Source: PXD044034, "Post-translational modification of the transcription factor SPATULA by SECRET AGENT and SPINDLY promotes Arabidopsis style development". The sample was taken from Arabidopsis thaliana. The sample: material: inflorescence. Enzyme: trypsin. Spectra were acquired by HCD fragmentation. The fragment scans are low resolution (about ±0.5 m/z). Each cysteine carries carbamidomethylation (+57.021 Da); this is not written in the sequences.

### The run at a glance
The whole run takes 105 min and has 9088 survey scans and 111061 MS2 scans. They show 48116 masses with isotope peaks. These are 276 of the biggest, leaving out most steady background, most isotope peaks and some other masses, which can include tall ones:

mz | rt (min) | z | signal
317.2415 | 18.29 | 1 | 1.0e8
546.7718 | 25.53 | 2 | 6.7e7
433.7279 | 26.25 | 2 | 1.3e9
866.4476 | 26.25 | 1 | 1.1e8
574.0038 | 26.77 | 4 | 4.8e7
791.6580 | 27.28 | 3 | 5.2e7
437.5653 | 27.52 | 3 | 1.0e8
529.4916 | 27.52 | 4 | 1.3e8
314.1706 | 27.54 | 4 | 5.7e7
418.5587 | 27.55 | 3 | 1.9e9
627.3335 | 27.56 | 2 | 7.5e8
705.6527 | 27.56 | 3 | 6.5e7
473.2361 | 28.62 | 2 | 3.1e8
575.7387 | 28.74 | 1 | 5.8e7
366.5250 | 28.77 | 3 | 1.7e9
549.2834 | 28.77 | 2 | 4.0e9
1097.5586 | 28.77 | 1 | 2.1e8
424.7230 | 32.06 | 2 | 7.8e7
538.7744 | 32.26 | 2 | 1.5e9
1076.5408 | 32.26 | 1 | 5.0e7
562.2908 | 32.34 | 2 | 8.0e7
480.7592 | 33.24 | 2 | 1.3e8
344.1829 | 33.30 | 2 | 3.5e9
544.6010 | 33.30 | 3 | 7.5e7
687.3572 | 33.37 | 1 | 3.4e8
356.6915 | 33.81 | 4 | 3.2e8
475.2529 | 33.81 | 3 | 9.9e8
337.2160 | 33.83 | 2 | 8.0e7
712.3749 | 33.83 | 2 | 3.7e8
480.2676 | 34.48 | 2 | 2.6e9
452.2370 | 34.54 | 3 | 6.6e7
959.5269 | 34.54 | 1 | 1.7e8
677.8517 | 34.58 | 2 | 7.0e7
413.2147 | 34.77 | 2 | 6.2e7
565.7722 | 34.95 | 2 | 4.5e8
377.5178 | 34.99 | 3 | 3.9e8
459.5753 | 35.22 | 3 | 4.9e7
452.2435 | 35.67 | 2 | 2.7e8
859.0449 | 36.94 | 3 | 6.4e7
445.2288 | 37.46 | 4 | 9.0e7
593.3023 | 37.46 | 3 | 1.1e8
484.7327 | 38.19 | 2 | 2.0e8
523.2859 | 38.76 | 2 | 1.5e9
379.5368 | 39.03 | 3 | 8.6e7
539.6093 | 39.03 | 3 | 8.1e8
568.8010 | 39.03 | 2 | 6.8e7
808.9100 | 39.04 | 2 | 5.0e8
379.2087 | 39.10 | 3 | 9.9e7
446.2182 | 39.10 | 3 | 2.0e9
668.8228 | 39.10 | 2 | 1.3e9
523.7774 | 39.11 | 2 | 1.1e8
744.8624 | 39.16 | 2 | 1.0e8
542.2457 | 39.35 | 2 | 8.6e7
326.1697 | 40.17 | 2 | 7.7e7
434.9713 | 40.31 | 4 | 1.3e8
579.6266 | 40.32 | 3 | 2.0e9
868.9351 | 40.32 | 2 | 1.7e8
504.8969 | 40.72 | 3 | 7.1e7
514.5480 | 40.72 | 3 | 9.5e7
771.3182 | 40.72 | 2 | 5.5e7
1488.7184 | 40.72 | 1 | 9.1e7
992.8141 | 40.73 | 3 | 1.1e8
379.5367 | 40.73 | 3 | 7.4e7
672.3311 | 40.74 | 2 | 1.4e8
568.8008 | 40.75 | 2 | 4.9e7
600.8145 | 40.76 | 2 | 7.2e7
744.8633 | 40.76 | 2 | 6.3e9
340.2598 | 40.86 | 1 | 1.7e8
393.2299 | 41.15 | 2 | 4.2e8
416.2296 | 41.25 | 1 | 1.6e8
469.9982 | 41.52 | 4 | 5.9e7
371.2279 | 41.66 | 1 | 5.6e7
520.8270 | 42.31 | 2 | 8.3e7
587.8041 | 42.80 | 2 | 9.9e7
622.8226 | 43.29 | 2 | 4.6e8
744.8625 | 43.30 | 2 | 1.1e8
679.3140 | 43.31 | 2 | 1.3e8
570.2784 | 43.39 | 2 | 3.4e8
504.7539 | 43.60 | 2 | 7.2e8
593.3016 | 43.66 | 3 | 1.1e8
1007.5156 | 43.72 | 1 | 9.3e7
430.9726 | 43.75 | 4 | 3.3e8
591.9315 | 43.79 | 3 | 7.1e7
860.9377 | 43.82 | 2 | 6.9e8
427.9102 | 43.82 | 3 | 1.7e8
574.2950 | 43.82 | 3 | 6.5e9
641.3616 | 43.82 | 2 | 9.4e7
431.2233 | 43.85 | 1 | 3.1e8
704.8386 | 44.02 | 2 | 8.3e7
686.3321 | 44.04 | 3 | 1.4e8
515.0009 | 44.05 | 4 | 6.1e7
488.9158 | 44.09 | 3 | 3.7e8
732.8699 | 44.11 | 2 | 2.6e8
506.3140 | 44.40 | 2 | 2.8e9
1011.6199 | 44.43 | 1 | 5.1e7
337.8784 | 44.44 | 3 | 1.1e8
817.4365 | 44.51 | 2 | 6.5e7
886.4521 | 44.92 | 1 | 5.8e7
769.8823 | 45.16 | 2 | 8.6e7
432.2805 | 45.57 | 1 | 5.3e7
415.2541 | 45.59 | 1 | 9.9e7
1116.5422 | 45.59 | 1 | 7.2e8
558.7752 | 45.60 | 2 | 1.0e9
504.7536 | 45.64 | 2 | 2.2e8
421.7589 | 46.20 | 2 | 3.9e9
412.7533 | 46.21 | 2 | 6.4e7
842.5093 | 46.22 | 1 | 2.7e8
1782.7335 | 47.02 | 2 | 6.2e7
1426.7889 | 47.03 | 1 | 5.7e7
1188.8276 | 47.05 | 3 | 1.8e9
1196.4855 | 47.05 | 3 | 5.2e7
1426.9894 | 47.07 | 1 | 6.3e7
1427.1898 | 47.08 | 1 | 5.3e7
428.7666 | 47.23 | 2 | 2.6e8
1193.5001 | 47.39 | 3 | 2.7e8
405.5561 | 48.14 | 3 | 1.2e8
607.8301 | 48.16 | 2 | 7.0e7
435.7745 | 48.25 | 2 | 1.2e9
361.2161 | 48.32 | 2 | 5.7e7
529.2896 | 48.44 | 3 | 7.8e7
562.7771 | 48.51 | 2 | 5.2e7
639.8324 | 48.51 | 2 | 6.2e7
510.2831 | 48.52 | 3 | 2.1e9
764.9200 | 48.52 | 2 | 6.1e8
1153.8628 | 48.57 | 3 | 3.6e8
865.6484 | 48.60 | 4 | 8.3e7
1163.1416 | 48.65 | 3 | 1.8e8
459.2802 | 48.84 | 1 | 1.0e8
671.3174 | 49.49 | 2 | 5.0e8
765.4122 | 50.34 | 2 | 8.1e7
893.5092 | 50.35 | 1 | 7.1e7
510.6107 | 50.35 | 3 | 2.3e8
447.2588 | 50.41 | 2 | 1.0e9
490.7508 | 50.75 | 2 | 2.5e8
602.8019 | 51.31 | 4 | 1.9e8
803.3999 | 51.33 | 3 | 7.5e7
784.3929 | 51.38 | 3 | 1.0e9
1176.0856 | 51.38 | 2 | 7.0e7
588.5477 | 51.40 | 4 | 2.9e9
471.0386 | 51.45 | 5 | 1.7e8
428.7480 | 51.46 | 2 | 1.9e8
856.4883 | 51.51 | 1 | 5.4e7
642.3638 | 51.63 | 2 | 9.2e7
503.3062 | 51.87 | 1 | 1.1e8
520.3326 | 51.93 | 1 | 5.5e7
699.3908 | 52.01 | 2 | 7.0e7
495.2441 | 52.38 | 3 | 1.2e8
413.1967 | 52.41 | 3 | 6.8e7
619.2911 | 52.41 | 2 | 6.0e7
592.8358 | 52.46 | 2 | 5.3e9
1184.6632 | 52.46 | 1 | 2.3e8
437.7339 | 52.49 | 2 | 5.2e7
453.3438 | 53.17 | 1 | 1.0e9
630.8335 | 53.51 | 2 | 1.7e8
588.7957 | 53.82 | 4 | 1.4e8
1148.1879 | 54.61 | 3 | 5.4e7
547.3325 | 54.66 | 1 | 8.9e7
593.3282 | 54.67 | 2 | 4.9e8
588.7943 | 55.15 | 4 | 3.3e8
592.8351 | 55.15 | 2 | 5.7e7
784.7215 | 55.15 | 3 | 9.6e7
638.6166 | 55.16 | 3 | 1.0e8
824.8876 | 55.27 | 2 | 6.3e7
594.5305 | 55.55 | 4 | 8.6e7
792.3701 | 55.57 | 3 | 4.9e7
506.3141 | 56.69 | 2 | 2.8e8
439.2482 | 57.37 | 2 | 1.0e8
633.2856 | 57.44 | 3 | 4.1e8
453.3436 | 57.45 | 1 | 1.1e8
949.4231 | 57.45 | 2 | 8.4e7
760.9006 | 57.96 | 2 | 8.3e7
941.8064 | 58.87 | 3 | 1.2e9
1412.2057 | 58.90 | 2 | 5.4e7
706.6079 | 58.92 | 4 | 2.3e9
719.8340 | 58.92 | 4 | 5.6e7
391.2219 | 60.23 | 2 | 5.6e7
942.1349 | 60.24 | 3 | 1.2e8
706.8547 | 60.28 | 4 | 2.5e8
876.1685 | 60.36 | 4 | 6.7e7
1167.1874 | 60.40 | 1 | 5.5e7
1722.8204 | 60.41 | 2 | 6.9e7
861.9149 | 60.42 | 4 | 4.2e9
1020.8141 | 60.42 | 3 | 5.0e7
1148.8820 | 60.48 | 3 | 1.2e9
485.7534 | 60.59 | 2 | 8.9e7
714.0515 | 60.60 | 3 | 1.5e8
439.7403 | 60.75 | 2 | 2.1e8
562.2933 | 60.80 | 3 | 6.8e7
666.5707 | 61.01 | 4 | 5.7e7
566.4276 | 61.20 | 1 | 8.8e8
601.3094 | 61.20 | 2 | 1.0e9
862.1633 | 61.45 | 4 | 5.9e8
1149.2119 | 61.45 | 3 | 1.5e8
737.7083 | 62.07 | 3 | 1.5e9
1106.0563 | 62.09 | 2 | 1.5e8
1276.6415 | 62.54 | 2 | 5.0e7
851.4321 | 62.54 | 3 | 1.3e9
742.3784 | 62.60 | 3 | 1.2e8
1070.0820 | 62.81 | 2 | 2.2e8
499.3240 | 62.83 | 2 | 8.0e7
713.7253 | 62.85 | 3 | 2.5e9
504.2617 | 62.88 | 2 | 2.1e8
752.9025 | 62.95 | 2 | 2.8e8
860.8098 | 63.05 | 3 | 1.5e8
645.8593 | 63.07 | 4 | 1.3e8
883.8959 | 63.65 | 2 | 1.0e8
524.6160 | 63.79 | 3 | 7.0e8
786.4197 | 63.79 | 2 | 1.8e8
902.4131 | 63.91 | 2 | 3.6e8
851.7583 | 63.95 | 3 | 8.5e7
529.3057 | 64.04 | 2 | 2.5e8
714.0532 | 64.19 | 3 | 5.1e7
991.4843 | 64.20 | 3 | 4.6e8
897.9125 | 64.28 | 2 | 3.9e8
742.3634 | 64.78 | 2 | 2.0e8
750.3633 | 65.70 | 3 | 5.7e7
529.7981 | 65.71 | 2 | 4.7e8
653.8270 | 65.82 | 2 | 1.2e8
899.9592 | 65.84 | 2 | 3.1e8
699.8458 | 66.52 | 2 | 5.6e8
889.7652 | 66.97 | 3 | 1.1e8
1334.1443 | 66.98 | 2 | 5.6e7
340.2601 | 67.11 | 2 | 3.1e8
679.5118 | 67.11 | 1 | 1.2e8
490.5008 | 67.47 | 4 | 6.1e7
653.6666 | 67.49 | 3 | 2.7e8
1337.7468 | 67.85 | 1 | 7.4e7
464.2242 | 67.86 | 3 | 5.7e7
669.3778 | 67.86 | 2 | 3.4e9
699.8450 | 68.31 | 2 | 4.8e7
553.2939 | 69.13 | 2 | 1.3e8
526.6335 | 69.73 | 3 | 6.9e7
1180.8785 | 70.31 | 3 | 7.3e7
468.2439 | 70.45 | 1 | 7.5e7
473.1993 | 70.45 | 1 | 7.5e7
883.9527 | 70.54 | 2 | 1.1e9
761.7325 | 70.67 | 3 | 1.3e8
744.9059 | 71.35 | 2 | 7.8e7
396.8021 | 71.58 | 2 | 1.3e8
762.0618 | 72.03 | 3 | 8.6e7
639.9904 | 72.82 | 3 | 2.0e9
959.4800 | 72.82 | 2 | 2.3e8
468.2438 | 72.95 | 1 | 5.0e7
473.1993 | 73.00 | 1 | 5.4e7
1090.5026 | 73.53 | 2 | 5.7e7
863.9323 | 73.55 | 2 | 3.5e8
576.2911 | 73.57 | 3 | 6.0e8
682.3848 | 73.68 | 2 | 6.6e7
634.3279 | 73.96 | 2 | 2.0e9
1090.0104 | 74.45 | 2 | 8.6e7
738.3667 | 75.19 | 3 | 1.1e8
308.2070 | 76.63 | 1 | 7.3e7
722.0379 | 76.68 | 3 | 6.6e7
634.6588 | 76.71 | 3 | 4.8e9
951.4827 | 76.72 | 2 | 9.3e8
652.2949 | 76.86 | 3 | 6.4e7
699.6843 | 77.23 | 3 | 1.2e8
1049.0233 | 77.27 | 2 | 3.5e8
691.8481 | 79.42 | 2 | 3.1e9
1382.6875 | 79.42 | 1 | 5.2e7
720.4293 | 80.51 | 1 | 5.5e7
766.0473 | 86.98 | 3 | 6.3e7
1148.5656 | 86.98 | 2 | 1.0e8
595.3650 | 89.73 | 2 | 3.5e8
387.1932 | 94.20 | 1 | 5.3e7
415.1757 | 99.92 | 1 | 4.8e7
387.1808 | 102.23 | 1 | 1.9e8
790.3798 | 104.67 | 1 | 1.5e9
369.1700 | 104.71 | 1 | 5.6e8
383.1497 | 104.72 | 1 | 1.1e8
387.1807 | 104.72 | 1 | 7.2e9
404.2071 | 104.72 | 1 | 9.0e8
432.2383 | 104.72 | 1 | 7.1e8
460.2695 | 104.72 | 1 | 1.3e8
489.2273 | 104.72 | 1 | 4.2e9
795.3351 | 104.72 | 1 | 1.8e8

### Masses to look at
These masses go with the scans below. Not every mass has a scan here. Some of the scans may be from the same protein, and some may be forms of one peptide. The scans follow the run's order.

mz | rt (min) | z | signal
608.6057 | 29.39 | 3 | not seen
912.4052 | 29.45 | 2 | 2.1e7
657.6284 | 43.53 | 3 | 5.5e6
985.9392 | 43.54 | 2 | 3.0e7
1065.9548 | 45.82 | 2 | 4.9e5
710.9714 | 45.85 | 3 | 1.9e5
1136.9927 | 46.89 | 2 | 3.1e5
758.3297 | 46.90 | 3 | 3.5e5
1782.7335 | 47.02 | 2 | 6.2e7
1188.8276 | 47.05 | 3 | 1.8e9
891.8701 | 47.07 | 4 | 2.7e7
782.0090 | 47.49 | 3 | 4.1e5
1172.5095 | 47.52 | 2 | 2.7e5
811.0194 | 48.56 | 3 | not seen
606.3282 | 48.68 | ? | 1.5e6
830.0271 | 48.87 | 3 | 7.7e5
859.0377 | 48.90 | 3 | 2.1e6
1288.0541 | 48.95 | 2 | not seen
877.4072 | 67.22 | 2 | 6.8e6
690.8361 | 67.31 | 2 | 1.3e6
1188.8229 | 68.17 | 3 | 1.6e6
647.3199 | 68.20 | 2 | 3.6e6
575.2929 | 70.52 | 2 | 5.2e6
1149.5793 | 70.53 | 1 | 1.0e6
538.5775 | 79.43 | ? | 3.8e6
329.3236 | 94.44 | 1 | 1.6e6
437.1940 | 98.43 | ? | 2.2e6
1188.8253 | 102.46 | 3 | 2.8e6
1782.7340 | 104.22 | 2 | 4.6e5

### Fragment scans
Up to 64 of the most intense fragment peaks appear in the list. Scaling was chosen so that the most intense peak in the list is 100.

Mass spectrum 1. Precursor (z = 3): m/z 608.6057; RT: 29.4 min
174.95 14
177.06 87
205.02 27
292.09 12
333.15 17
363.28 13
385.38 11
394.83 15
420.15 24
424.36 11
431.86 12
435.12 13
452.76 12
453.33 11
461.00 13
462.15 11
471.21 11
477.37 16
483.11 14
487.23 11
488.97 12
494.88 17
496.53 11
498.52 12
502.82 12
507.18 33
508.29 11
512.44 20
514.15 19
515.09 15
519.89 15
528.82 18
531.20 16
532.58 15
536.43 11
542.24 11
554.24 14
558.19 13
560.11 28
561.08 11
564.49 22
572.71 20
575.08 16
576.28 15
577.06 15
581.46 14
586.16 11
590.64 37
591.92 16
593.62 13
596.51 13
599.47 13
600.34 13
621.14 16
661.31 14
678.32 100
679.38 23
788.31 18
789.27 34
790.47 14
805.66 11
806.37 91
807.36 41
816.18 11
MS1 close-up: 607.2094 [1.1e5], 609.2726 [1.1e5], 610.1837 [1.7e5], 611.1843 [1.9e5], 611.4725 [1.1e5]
Putative peptide: GFSGGGNNNNVQGNSSGTR (confidence 0.99)
Source protein: Transcription factor SPATULA (SPT, Q9FUA4)
What each peak is: 177.06: a2; 205.02: b2; 292.09: b3; 333.15: y3; 420.15: y4; 453.33: y9++; 507.18: y5; 508.29: y5 iso1; 560.11: b7-NH3; 561.08: b7-NH3 iso1; 621.14: y6; 678.32: y7; 679.38: y7 iso1; 788.31: y8-H2O; 789.27: y8-NH3; 806.37: y8; 807.36: y8 iso1

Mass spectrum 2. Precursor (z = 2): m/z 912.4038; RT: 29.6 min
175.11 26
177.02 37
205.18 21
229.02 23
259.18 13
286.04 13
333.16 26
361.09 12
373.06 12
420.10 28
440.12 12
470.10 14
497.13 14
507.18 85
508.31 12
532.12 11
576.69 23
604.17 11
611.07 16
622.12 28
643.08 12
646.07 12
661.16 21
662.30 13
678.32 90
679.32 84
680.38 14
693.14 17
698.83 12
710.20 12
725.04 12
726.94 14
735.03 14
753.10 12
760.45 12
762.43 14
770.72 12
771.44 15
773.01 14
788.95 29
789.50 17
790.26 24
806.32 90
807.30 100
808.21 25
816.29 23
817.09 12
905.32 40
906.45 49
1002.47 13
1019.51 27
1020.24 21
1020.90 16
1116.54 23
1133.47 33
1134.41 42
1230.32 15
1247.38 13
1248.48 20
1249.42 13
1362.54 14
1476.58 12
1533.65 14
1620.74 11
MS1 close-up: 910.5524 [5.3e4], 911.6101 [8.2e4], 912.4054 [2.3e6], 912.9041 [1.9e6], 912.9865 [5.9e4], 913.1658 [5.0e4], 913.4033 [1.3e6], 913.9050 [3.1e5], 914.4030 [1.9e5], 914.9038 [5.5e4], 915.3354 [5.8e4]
The same neutral mass as scan 1, at another charge and at about the same time. The peaks in common include that scan's b2, y3, y4, y5, y7 and y8.
Putative peptide: GFSGGGNNNNVQGNSSGTR (confidence 0.99)
Source protein: Transcription factor SPATULA (SPT, Q9FUA4)
What each peak is: 175.11: y1; 177.02: a2; 205.18: b2; 259.18: y2-NH3; 333.16: y3; 420.10: y4; 507.18: y5; 508.31: y5 iso1; 604.17: y6-NH3; 661.16: y7-NH3; 678.32: y7; 806.32: y8; 905.32: y9; 1019.51: y10; 1133.47: y11

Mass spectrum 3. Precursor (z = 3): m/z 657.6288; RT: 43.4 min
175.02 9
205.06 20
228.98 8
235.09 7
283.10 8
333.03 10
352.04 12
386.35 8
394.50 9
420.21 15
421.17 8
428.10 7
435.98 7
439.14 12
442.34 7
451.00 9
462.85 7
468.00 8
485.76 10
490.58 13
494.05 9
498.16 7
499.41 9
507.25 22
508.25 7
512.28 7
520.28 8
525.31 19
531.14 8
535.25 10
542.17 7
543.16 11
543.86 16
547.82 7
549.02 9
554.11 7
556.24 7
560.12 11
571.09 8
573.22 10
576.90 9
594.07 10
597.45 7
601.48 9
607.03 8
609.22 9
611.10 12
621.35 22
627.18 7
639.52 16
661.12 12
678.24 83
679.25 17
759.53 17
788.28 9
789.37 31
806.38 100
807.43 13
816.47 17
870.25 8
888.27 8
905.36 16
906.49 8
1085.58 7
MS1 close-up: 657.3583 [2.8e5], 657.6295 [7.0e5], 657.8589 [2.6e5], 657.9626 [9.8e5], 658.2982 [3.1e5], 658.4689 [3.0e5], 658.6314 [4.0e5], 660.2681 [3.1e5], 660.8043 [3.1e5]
Relative to scan 1, this peptide measures about 147.07 Da heavier. Recurring here: scan 1's y3, y4, y5, y6, y7 and y8. Shifted by that mass: that scan's b2 to 352.04 (b3 here), b3 to 439.14 (b4 here).
Putative peptide: FGFSGGGNNNNVQGNSSGTR (confidence 0.99)
Source protein: Transcription factor SPATULA (SPT, Q9FUA4)
What each peak is: 175.02: y1; 205.06: b2; 333.03: y3; 352.04: b3; 420.21: y4; 439.14: b4; 507.25: y5; 508.25: y5 iso1; 535.25: b6-H2O; 621.35: y6; 678.24: y7; 679.25: y7 iso1; 788.28: y8-H2O; 789.37: y8-NH3; 806.38: y8; 807.43: y8 iso1; 905.36: y9; 906.49: y9 iso1

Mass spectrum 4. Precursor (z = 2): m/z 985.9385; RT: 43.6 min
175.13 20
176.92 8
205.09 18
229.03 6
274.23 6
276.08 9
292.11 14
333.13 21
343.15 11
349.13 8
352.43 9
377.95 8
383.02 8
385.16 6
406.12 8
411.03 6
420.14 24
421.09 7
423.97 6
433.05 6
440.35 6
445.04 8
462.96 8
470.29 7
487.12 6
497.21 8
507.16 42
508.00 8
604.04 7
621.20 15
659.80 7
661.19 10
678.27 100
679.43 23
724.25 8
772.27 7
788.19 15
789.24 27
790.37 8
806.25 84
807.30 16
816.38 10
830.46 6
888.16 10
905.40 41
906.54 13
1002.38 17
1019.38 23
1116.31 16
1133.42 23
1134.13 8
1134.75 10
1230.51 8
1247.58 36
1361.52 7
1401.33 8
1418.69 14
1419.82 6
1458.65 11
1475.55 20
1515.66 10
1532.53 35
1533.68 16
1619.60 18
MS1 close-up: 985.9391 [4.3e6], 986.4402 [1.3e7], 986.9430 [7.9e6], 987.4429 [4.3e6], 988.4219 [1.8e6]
The same neutral mass as scan 3, in a different charge state and at about the same time. Shared peaks include scan 3's y1, y3, y4, y5, y6, y7, y8 and y9.
Putative peptide: FGFSGGGNNNNVQGNSSGTR (confidence 0.99)
Source protein: Transcription factor SPATULA (SPT, Q9FUA4)
What each peak is: 175.13: y1; 176.92: a2; 205.09: b2; 276.08: y2; 333.13: y3; 411.03: a4; 420.14: y4; 507.16: y5; 508.00: y5 iso1; 604.04: y6-NH3; 621.20: y6; 661.19: y7-NH3; 678.27: y7; 679.43: y7 iso1; 724.25: b8; 788.19: y8-H2O; 789.24: y8-NH3; 790.37: y8-NH3 iso1; 806.25: y8; 807.30: y8 iso1; 905.40: y9; 906.54: y9 iso1; 1002.38: y10-NH3; 1019.38: y10; 1133.42: y11; 1230.51: y12-NH3; 1247.58: y12; 1361.52: y13; 1418.69: y14; 1419.82: y14 iso1; 1458.65: y15-NH3; 1475.55: y15; 1515.66: y16-NH3; 1532.53: y16; 1533.68: y16 iso1; 1619.60: y17

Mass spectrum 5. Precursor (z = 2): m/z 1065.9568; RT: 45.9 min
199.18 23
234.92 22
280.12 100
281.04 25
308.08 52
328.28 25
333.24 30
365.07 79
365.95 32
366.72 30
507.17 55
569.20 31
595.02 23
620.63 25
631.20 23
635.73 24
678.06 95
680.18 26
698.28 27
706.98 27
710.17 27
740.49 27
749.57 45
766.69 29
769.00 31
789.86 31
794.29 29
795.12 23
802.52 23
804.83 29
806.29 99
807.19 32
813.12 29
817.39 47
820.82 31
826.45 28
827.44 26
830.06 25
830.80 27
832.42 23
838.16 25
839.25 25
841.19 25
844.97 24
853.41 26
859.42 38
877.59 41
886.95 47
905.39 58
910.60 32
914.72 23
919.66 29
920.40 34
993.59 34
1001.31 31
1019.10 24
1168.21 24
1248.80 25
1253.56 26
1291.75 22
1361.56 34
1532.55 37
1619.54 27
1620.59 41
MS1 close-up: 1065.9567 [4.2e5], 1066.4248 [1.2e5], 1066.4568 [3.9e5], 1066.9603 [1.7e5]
Against scan 3, the neutral mass is about 160.03 Da heavier. Shared peaks include scan 3's y3, y5, y7, y8 and y9. Moved by the same mass: scan 3's b2 to 365.07 (b3 here).
Putative peptide: CFGFSGGGNNNNVQGNSSGTR (confidence 0.99)
Source protein: Transcription factor SPATULA (SPT, Q9FUA4)
What each peak is: 280.12: a2; 308.08: b2; 333.24: y3; 365.07: b3; 507.17: y5; 678.06: y7; 766.69: y16++; 806.29: y8; 807.19: y8 iso1; 905.39: y9; 1361.56: y13; 1532.55: y16; 1619.54: y17

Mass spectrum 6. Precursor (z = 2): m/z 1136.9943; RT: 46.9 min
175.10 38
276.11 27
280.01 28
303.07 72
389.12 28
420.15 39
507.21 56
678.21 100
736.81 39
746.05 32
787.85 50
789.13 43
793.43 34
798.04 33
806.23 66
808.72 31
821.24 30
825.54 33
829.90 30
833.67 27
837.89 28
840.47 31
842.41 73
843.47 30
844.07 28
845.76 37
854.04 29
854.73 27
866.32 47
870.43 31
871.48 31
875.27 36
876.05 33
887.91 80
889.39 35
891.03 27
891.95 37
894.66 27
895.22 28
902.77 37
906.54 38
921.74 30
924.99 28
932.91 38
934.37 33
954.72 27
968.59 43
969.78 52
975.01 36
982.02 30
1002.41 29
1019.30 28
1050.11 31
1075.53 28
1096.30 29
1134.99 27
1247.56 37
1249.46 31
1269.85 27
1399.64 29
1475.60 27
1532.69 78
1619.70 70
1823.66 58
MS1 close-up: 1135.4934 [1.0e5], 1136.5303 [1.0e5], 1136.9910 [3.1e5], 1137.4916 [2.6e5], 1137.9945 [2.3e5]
Relative to scan 5, the neutral mass is about 142.08 Da heavier. Shared peaks include that scan's y7, y8, y16 and y17.
Putative peptide: AACFGFSGGGNNNNVQGNSSGTR (confidence 0.99)
Source protein: Transcription factor SPATULA (SPT, Q9FUA4)
What each peak is: 175.10: y1; 276.11: y2; 303.07: b3; 420.15: y4; 507.21: y5 or b5; 678.21: y7; 806.23: y8; 1002.41: y10-NH3; 1019.30: y10; 1247.56: y12; 1475.60: y15; 1532.69: y16; 1619.70: y17; 1823.66: y19

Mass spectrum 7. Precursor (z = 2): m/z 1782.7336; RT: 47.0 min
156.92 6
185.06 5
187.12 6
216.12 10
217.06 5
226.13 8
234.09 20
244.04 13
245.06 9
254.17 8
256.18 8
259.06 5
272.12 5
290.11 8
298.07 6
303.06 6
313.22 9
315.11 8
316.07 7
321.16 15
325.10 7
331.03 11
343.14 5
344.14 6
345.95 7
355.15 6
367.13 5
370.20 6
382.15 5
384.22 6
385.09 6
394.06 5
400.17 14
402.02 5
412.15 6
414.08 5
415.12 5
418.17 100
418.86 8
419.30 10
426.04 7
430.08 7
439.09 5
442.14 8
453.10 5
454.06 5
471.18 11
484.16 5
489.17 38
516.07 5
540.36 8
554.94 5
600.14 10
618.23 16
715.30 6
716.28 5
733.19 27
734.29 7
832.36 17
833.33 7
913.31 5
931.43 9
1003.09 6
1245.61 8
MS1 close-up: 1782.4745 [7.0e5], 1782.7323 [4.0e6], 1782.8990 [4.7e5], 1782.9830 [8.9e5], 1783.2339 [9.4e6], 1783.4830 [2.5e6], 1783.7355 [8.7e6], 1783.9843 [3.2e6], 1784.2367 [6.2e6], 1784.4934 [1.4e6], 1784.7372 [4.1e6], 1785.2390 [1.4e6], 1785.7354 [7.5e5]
Putative peptide: VSSSSVGASGNETDEYDCESEEGGEAVVDEAPSSK (confidence 0.90)
Source protein: Transcription factor SPATULA (SPT, Q9FUA4)
What each peak is: 187.12: b2; 216.12: y2-H2O; 234.09: y2; 256.18: b3-H2O; 303.06: y3-H2O; 321.16: y3; 343.14: b4-H2O; 344.14: b4-NH3; 400.17: y4-H2O; 418.17: y4; 430.08: b5-H2O; 471.18: y5-H2O; 489.17: y5; 618.23: y6; 715.30: y7-H2O; 733.19: y7; 832.36: y8; 833.33: y8 iso1; 913.31: y9-H2O; 931.43: y9; 1245.61: y13

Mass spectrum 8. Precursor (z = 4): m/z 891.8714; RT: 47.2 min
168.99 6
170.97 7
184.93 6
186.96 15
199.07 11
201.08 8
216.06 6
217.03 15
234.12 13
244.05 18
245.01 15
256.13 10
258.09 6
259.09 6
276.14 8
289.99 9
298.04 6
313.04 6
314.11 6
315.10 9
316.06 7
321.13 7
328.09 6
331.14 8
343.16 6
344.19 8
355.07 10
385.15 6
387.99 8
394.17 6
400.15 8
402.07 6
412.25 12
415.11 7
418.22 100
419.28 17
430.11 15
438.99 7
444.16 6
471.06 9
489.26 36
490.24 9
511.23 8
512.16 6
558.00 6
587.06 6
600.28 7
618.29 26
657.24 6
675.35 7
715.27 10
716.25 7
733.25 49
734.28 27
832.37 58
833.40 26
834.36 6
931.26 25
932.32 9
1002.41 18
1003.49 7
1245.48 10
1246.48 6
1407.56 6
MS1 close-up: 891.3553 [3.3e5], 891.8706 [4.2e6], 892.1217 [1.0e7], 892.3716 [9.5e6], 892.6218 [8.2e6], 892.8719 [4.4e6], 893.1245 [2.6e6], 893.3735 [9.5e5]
Same neutral mass as scan 7, in a different charge state and at about the same time. The peaks in common include that scan's y2, y3, y4, y5, y6, y7, y8 and y13.
Putative peptide: VSSSSVGASGNETDEYDCESEEGGEAVVDEAPSSK (confidence 0.90)
Source protein: Transcription factor SPATULA (SPT, Q9FUA4)
What each peak is: 168.99: b2-H2O; 186.96: b2; 216.06: y2-H2O; 217.03: y2-NH3; 234.12: y2; 256.13: b3-H2O; 321.13: y3; 343.16: b4-H2O; 400.15: y4-H2O; 418.22: y4; 419.28: y4 iso1; 430.11: b5-H2O; 489.26: y5; 490.24: y5 iso1; 600.28: y6-H2O; 618.29: y6; 657.24: b8-H2O; 675.35: b8; 715.27: y7-H2O; 733.25: y7; 734.28: y7 iso1; 832.37: y8; 833.40: y8 iso1; 931.26: y18-H2O++ or y9; 1002.41: y10; 1003.49: y10 iso1; 1245.48: y13; 1246.48: y13 iso1; 1407.56: b15

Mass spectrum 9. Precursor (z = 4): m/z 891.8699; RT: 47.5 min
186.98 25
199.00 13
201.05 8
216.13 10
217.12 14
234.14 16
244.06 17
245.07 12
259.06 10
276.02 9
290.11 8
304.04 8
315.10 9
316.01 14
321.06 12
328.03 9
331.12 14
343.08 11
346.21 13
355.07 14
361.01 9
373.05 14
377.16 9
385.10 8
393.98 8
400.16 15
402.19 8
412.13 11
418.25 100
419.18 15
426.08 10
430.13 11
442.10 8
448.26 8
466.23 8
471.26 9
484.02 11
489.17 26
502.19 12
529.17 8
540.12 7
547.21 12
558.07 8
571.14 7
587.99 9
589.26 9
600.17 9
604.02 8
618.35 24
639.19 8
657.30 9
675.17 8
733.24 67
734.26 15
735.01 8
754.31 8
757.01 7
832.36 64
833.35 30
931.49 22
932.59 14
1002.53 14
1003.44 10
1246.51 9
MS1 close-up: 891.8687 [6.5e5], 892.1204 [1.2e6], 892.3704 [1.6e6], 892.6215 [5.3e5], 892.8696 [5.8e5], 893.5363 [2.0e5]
Same neutral mass as scan 7, at another charge and at about the same time. Shared peaks include that scan's y2, y3, y4, y5, y6, y7, y8 and y9.
Putative peptide: VSSSSVGASGNETDEYDCESEEGGEAVVDEAPSSK (confidence 0.90)
Source protein: Transcription factor SPATULA (SPT, Q9FUA4)
What each peak is: 186.98: b2; 216.13: y2-H2O; 217.12: y2-NH3; 234.14: y2; 304.04: y3-NH3; 321.06: y3; 343.08: b4-H2O; 361.01: b4; 400.16: y4-H2O; 418.25: y4; 419.18: y4 iso1; 430.13: b5-H2O; 448.26: b5; 466.23: y9++; 471.26: y5-H2O; 489.17: y5; 529.17: b6-H2O; 547.21: b6; 600.17: y6-H2O; 618.35: y6; 657.30: b8-H2O; 675.17: b8; 733.24: y7; 734.26: y7 iso1; 832.36: y8; 833.35: y8 iso1; 931.49: y9; 932.59: y9 iso1; 1002.53: y10; 1003.44: y10 iso1

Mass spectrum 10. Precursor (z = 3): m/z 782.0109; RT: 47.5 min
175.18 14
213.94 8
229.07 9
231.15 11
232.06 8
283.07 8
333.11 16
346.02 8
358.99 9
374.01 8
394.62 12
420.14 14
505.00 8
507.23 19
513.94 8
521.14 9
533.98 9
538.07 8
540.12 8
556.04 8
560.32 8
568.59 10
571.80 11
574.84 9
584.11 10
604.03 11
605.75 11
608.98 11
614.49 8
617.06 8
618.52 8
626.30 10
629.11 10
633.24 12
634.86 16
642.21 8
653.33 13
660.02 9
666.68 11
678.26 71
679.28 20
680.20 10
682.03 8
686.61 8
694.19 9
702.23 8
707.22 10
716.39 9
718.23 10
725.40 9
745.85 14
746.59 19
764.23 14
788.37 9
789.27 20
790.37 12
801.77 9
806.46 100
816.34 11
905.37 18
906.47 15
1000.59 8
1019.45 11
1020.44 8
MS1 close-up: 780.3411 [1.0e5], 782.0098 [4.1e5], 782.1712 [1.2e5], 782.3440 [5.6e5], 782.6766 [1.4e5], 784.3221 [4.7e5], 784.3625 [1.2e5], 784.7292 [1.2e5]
Compared with scan 6, this peptide measures about 71.04 Da heavier. The peaks in common include scan 6's y1, y4, y7, y8 and y10. Moved by the same mass: that scan's b3 to 374.01 (b4 here).
Putative peptide: AAACFGFSGGGNNNNVQGNSSGTR (confidence 0.99)
Source protein: Transcription factor SPATULA (SPT, Q9FUA4)
What each peak is: 175.18: y1; 333.11: y3; 374.01: b4; 420.14: y4; 507.23: y5; 521.14: b5; 678.26: y7; 679.28: y7 iso1; 707.22: b7-H2O; 789.27: y8-NH3; 790.37: y8-NH3 iso1; 806.46: y8; 905.37: y9; 1019.45: y10; 1020.44: y10 iso1

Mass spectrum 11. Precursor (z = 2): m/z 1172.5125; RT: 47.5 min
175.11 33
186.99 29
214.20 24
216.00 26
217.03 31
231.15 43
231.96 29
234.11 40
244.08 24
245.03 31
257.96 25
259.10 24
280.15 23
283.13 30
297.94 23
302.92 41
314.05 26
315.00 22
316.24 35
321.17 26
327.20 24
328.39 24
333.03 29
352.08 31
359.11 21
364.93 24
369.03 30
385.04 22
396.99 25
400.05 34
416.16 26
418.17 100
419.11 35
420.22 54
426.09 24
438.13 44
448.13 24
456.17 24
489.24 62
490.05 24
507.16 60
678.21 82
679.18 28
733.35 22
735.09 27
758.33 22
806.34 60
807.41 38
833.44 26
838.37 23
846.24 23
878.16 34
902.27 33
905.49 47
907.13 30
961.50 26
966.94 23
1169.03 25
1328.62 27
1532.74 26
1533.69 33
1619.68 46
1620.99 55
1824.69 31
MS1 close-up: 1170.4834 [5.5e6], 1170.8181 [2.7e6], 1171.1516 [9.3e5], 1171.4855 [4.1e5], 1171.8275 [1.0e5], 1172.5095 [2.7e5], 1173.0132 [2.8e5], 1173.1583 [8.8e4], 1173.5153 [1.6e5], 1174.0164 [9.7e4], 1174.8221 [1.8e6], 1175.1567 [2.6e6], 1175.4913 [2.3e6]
The same neutral mass as scan 10, at another charge and at about the same time. The peaks in common include that scan's y1, y3, y4, y5, y7, y8 and y9.
Putative peptide: AAACFGFSGGGNNNNVQGNSSGTR (confidence 0.90)
Source protein: Transcription factor SPATULA (SPT, Q9FUA4)
What each peak is: 175.11: y1; 214.20: b3; 333.03: y3; 420.22: y4; 489.24: y5-H2O; 490.05: y5-H2O iso1; 507.16: y5; 678.21: y7; 679.18: y7 iso1; 806.34: y8; 807.41: y8 iso1; 905.49: y9; 1532.74: y16; 1619.68: y17

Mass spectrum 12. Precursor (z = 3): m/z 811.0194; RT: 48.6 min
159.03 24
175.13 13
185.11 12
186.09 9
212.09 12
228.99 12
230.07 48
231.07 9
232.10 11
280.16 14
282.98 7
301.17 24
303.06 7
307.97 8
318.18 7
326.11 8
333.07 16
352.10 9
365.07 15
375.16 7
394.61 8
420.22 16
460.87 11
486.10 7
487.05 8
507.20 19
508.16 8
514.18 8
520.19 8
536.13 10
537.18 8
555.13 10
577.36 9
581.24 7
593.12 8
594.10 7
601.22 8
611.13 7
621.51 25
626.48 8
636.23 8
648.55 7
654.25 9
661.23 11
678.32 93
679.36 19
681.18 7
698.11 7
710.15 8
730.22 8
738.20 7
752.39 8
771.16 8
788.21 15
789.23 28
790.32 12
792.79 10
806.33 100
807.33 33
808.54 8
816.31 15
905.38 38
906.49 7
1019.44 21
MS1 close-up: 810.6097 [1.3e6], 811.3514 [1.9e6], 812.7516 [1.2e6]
Against scan 10, this peptide measures about 87.03 Da heavier. Recurring here: scan 10's y1, y3, y4, y5, y7, y8, y9 and y10.
Putative peptide: SAAACFGFSGGGNNNNVQGNSSGTR (confidence 0.99)
Source protein: Transcription factor SPATULA (SPT, Q9FUA4)
What each peak is: 159.03: b2; 175.13: y1; 212.09: b3-H2O; 230.07: b3; 301.17: b4; 333.07: y3; 420.22: y4; 507.20: y5; 508.16: y5 iso1; 661.23: y7-NH3; 678.32: y7; 679.36: y7 iso1; 681.18: y13++; 738.20: y15++; 806.33: y8; 807.33: y8 iso1; 905.38: y9; 906.49: y9 iso1; 1019.44: y10

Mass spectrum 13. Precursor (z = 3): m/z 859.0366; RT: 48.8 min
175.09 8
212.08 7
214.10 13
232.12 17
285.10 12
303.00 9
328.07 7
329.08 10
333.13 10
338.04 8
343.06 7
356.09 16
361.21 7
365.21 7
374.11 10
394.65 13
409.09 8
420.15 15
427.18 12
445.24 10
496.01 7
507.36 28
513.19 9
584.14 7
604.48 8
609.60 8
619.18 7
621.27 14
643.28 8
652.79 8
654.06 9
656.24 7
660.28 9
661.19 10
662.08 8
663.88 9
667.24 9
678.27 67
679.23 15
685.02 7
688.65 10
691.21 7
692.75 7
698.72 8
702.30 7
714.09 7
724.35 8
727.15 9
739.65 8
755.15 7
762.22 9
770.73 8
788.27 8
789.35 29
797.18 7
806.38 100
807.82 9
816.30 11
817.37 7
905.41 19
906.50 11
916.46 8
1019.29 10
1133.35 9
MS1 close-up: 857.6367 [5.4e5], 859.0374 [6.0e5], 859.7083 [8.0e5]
Compared with scan 12, the neutral mass is about 144.05 Da heavier. Shared peaks include scan 12's y1, y3, y4, y5, y7, y8 and y9. Shifted by that mass: that scan's b2 to 303.00 (b4 here), b3 to 374.11 (b5 here), b4 to 445.24 (b6 here).
Putative peptide: SGSAAACFGFSGGGNNNNVQGNSSGTR (confidence 0.99)
Source protein: Transcription factor SPATULA (SPT, Q9FUA4)
What each peak is: 175.09: y1; 232.12: b3; 285.10: b4-H2O; 303.00: b4; 333.13: y3; 356.09: b5-H2O; 374.11: b5; 420.15: y4; 427.18: b6-H2O; 445.24: b6; 507.36: y5; 621.27: y6; 660.28: y7-H2O; 678.27: y7; 679.23: y7 iso1; 724.35: a8; 788.27: y8-H2O; 789.35: y8-NH3; 806.38: y8; 905.41: y9; 906.50: y9 iso1; 1133.35: y11

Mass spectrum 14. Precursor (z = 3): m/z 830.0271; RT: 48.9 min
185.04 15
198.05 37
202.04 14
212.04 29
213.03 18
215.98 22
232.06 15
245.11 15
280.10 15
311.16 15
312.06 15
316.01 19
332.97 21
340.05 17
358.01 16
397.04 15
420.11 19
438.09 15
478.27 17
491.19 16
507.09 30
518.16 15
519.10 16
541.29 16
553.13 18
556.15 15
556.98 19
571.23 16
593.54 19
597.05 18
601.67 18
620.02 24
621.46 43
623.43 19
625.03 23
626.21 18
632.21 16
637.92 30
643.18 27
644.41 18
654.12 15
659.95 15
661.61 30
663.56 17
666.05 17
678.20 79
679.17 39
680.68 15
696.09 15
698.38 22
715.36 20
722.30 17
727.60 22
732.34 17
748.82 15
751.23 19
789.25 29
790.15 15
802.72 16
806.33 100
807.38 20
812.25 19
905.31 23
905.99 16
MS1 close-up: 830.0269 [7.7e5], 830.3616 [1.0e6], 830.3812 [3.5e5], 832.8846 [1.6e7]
Compared with scan 12, the neutral mass is about 57.02 Da heavier. Shared peaks include scan 12's y4, y5, y7, y8 and y9. Shifted by that mass: scan 12's b2 to 215.98 (b3 here), b4 to 358.01 (b5 here).
Putative peptide: GSAAACFGFSGGGNNNNVQGNSSGTR (confidence 0.90)
Source protein: Transcription factor SPATULA (SPT, Q9FUA4)
What each peak is: 198.05: b3-H2O; 215.98: b3; 311.16: y6++; 316.01: y3-NH3; 358.01: b5; 420.11: y4; 507.09: y5; 518.16: b6; 621.46: b14++; 678.20: y7; 679.17: y7 iso1; 789.25: y8-NH3; 790.15: y8-NH3 iso1; 806.33: y8; 807.38: y8 iso1; 905.31: y9; 905.99: b19++

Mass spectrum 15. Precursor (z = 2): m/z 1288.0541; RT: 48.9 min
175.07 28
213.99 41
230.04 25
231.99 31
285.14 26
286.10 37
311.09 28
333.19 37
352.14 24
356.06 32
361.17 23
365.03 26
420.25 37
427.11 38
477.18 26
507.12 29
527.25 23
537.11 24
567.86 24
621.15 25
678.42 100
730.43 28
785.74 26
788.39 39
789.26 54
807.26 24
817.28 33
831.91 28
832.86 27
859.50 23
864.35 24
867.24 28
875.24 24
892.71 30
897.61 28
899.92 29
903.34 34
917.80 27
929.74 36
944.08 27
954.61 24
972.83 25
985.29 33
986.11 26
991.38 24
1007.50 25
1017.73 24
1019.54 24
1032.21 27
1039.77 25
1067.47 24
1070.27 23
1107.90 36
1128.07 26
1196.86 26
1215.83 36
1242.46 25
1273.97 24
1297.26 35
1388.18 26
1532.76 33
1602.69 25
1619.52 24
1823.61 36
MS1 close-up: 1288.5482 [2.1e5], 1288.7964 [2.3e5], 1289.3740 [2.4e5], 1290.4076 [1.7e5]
Same neutral mass as scan 13, in a different charge state and at about the same time. Shared peaks include that scan's b3, y1, y3, y4, y5, y6 and y7.
Putative peptide: SGSAAACFGFSGGGNNNNVQGNSSGTR (confidence 0.99)
Source protein: Transcription factor SPATULA (SPT, Q9FUA4)
What each peak is: 175.07: y1; 213.99: b3-H2O; 231.99: b3; 285.14: b4-H2O; 333.19: y3; 356.06: b5-H2O; 420.25: y4; 427.11: b6-H2O; 507.12: y5; 621.15: y6; 678.42: y7; 1019.54: y10; 1128.07: y23-H2O++; 1215.83: y25++; 1532.76: y16; 1602.69: y17-NH3; 1619.52: y17; 1823.61: y19

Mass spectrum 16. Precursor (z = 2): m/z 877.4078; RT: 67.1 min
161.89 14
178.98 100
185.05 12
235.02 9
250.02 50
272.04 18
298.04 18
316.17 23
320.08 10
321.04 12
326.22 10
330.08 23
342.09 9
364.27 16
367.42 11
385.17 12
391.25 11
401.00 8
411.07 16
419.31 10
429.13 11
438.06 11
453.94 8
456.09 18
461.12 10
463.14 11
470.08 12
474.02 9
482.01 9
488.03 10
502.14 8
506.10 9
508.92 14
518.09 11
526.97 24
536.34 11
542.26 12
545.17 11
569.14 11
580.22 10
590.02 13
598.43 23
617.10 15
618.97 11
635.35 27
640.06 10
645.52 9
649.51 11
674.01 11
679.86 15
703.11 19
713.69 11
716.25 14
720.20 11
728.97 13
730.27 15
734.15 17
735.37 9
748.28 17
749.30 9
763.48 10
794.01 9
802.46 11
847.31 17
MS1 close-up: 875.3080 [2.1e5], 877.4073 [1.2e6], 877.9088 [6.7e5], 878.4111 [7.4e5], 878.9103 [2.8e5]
Putative peptide: VGDFSEVLIGGGSGSAAAC (confidence 0.99)
Source protein: Transcription factor SPATULA (SPT, Q9FUA4)
What each peak is: 178.98: y1; 250.02: y2; 272.04: b3; 321.04: y3; 461.12: y5-H2O; 506.10: b5; 518.09: y6-H2O; 617.10: b6-H2O; 716.25: b7-H2O; 847.31: b8

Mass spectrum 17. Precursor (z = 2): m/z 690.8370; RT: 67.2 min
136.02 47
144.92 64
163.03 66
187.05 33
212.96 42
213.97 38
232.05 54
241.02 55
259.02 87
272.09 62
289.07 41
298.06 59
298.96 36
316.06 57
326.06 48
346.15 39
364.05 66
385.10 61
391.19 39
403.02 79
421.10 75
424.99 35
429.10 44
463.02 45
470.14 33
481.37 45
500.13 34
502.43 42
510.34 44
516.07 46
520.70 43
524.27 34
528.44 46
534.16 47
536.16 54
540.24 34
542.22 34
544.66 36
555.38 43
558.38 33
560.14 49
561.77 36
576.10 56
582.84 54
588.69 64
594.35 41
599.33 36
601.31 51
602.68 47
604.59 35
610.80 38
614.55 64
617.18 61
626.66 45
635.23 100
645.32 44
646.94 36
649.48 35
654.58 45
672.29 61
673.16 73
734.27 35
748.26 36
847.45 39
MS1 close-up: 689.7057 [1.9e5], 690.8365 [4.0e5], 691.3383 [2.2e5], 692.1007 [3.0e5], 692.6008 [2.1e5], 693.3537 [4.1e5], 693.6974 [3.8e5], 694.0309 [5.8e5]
Putative peptide: VGDFSEVLIGGGSGS (confidence 0.99)
Source protein: Transcription factor SPATULA (SPT, Q9FUA4)
What each peak is: 163.03: y2; 272.09: b3; 364.05: y5; 421.10: y6; 534.16: y7; 617.18: b6-H2O; 635.23: b6; 734.27: b7; 847.45: b8

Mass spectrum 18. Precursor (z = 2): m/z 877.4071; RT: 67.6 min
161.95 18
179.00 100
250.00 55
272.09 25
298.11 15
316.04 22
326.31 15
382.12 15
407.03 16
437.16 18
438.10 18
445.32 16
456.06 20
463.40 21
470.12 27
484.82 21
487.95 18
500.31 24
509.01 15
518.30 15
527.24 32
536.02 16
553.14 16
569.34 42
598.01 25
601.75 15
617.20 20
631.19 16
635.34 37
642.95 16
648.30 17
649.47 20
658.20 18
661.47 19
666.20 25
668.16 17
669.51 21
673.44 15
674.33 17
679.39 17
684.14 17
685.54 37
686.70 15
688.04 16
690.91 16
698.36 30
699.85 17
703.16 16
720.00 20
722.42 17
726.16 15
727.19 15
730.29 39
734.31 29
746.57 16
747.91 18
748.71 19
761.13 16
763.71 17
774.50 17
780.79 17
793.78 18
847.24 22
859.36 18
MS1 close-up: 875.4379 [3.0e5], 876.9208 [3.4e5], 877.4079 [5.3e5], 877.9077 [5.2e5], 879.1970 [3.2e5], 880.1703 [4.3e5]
The same precursor as scan 16. Recurring here: scan 16's b3, b8, y1 and y2.
Putative peptide: VGDFSEVLIGGGSGSAAAC (confidence 0.90)
Source protein: Transcription factor SPATULA (SPT, Q9FUA4)
What each peak is: 179.00: y1; 250.00: y2; 272.09: b3; 617.20: b6-H2O; 635.34: b6; 734.31: b7; 847.24: b8

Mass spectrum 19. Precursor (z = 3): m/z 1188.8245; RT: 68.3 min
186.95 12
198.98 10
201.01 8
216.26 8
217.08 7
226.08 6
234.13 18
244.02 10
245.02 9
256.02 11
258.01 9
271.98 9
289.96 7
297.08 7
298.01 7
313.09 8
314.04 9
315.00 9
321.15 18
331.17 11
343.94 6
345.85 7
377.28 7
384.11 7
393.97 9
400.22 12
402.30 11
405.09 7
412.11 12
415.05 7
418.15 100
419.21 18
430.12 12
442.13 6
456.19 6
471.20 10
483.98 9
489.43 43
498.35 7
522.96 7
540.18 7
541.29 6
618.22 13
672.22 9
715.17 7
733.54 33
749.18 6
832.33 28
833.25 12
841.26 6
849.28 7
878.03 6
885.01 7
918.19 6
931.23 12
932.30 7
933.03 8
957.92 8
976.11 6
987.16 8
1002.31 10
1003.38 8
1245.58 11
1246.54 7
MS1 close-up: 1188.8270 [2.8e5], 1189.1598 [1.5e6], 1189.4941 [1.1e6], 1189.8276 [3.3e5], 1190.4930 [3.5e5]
The same neutral mass as scan 7, at another charge, but 21 min later. Recurring here: scan 7's y3, y4, y5, y6, y7, y8, y9 and y13.
Putative peptide: VSSSSVGASGNETDEYDCESEEGGEAVVDEAPSSK (confidence 0.90)
Source protein: Transcription factor SPATULA (SPT, Q9FUA4)
What each peak is: 186.95: b2; 234.13: y2; 256.02: b3-H2O; 321.15: y3; 400.22: y4-H2O; 418.15: y4; 419.21: y4 iso1; 430.12: b5-H2O; 471.20: y5-H2O; 489.43: y5; 618.22: y6; 715.17: y7-H2O; 733.54: y7; 832.33: y8; 833.25: y8 iso1; 931.23: y9; 932.30: y9 iso1; 1002.31: y10; 1003.38: y10 iso1; 1245.58: y13; 1246.54: y13 iso1

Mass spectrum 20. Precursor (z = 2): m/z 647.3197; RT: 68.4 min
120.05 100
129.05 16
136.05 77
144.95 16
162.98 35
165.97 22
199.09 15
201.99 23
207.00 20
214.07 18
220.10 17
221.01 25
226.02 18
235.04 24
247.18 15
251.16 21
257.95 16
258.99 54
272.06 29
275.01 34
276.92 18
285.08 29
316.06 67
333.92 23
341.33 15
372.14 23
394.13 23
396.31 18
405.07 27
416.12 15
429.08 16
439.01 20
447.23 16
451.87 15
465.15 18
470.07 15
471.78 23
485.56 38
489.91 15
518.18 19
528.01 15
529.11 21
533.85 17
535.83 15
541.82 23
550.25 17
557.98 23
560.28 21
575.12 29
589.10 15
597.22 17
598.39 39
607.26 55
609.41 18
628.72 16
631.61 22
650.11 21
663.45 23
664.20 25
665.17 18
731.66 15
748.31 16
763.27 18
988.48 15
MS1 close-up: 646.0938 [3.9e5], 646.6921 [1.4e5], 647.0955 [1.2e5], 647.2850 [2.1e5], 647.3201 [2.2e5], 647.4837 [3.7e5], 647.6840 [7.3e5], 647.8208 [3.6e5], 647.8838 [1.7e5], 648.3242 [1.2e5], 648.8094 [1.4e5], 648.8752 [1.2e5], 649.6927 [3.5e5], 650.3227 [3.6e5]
Compared with scan 17, this peptide measures about 87.03 Da lighter. Recurring here: scan 17's b3. Moved by the same mass: scan 17's y5 to 276.92 (y4 here), y6 to 333.92 (y5 here), y7 to 447.23 (y6 here).
Putative peptide: VGDFSEVLIGGGSG (confidence 0.99)
Source protein: Transcription factor SPATULA (SPT, Q9FUA4)
What each peak is: 120.05: imm F; 129.05: a2; 144.95: y2-H2O; 162.98: y2; 201.99: y3-H2O; 220.10: y3; 258.99: y4-H2O; 272.06: b3; 276.92: y4; 316.06: y5-H2O; 333.92: y5; 447.23: y6; 560.28: y7; 607.26: a6

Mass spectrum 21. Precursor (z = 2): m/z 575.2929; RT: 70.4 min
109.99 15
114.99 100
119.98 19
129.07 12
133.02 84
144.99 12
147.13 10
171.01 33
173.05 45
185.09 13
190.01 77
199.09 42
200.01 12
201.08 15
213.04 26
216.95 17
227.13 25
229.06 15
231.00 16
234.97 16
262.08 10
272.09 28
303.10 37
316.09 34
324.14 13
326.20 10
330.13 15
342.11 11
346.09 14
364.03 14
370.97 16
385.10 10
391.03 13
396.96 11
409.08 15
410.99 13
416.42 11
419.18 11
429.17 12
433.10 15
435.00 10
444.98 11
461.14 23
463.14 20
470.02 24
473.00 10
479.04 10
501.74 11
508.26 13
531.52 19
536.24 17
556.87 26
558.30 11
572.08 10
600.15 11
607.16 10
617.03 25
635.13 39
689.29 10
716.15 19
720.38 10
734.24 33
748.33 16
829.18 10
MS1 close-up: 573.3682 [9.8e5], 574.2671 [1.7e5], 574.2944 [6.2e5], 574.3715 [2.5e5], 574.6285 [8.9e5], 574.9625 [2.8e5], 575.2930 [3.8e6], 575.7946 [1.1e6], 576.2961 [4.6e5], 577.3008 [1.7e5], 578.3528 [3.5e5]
Against scan 20, this peptide measures about 144.05 Da lighter. The peaks in common include that scan's b3. Shifted by that mass: that scan's y4 to 133.02 (y2 here), y5 to 190.01 (y3 here), y6 to 303.10 (y4 here).
Putative peptide: VGDFSEVLIGGG (confidence 0.99)
Source protein: Transcription factor SPATULA (SPT, Q9FUA4)
What each peak is: 114.99: y2-H2O; 119.98: imm F; 129.07: a2; 133.02: y2; 190.01: y3; 272.09: b3; 303.10: y4; 419.18: b4; 635.13: b6; 734.24: b7

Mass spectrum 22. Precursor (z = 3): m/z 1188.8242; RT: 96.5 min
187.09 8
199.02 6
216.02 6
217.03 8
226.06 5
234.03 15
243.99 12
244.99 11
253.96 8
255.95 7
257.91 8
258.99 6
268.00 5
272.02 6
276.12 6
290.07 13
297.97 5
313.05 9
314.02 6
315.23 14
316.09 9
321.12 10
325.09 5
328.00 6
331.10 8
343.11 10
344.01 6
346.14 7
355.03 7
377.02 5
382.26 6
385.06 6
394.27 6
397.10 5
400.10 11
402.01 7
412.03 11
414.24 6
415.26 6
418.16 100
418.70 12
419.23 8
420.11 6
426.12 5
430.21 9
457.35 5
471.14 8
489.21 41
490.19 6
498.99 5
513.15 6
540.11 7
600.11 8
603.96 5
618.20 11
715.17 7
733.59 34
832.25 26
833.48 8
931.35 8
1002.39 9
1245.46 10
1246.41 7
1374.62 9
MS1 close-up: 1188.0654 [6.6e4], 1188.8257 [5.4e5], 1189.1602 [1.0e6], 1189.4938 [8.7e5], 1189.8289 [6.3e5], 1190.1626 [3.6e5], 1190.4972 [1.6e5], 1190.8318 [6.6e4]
The same neutral mass as scan 9, at another charge, but 49 min later. Shared peaks include scan 9's y2, y3, y4, y5, y6, y7, y8 and y10.
Putative peptide: VSSSSVGASGNETDEYDCESEEGGEAVVDEAPSSK (confidence 0.90)
Source protein: Transcription factor SPATULA (SPT, Q9FUA4)
What each peak is: 187.09: b2; 216.02: y2-H2O; 217.03: y2-NH3; 234.03: y2; 321.12: y3; 343.11: b4-H2O; 400.10: y4-H2O; 418.16: y4; 430.21: b5-H2O; 471.14: y5-H2O; 489.21: y5; 490.19: y5 iso1; 618.20: y6; 715.17: y7-H2O; 733.59: y7; 832.25: y8; 1002.39: y10; 1245.46: y13; 1246.41: y13 iso1; 1374.62: y14

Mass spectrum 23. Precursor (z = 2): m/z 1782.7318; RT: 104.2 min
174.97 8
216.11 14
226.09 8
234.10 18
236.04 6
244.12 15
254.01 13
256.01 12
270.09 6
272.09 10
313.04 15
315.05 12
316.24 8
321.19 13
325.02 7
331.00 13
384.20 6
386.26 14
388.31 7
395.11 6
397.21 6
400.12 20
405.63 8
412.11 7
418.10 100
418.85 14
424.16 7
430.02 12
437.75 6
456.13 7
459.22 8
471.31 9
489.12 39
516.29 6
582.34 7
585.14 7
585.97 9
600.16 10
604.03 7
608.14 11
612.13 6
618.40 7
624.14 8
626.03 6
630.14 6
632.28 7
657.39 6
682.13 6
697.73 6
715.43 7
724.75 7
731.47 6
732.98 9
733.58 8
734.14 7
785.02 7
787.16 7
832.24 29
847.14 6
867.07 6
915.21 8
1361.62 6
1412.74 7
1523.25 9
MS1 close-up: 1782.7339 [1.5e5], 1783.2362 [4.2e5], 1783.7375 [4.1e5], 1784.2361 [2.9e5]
Same neutral mass as scan 9, at another charge, but 57 min later. Shared peaks include scan 9's y2, y3, y4, y5, y6, y7 and y8.
Putative peptide: VSSSSVGASGNETDEYDCESEEGGEAVVDEAPSSK (confidence 0.60); anything else (confidence 0.40)
Source protein: Transcription factor SPATULA (SPT, Q9FUA4), if the peptide is right
What each peak is: 216.11: y2-H2O; 234.10: y2; 256.01: b3-H2O; 321.19: y3; 400.12: y4-H2O; 418.10: y4; 430.02: b5-H2O; 489.12: y5; 585.97: b7-H2O; 600.16: y6-H2O; 604.03: b7; 618.40: y6; 657.39: b8-H2O; 732.98: y7; 832.24: y8; 915.21: b11-H2O

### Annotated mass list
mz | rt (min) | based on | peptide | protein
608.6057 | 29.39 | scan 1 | GFSGGGNNNNVQGNSSGTR | SPT
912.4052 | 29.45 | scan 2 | GFSGGGNNNNVQGNSSGTR | SPT
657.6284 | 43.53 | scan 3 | FGFSGGGNNNNVQGNSSGTR | SPT
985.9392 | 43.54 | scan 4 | FGFSGGGNNNNVQGNSSGTR | SPT
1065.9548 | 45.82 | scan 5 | CFGFSGGGNNNNVQGNSSGTR | SPT
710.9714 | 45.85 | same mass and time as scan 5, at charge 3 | CFGFSGGGNNNNVQGNSSGTR | SPT
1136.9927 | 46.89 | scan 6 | AACFGFSGGGNNNNVQGNSSGTR | SPT
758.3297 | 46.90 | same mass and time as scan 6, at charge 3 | AACFGFSGGGNNNNVQGNSSGTR | SPT
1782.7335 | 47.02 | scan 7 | VSSSSVGASGNETDEYDCESEEGGEAVVDEAPSSK | SPT
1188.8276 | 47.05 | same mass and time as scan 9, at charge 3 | VSSSSVGASGNETDEYDCESEEGGEAVVDEAPSSK | SPT
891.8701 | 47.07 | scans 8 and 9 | VSSSSVGASGNETDEYDCESEEGGEAVVDEAPSSK | SPT
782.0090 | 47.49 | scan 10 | AAACFGFSGGGNNNNVQGNSSGTR | SPT
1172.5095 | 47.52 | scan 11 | AAACFGFSGGGNNNNVQGNSSGTR | SPT
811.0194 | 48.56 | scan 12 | SAAACFGFSGGGNNNNVQGNSSGTR | SPT
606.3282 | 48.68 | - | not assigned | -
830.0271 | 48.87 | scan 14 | GSAAACFGFSGGGNNNNVQGNSSGTR | SPT
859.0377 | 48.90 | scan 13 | SGSAAACFGFSGGGNNNNVQGNSSGTR | SPT
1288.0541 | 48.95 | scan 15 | SGSAAACFGFSGGGNNNNVQGNSSGTR | SPT
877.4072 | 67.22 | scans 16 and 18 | VGDFSEVLIGGGSGSAAAC | SPT
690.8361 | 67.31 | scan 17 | VGDFSEVLIGGGSGS | SPT
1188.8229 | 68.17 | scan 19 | VSSSSVGASGNETDEYDCESEEGGEAVVDEAPSSK | SPT
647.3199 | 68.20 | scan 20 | VGDFSEVLIGGGSG | SPT
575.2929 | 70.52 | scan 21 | VGDFSEVLIGGG | SPT
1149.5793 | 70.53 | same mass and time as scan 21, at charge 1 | VGDFSEVLIGGG | SPT
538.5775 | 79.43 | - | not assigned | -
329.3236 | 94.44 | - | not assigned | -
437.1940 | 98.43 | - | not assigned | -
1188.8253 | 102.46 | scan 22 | VSSSSVGASGNETDEYDCESEEGGEAVVDEAPSSK | SPT
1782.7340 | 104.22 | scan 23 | VSSSSVGASGNETDEYDCESEEGGEAVVDEAPSSK (uncertain) | SPT, if the peptide is right

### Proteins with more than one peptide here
- Scans 1, 2, 3, 4, 5, 6, 7, 8, 9, 10, 11, 12, 13, 14, 15, 16, 17, 18, 19, 20, 21 and 22: 13 peptides of Transcription factor SPATULA (SPT, Q9FUA4). These scans cover residues 111-184 of its 373 residues. Scan 23 may belong here too.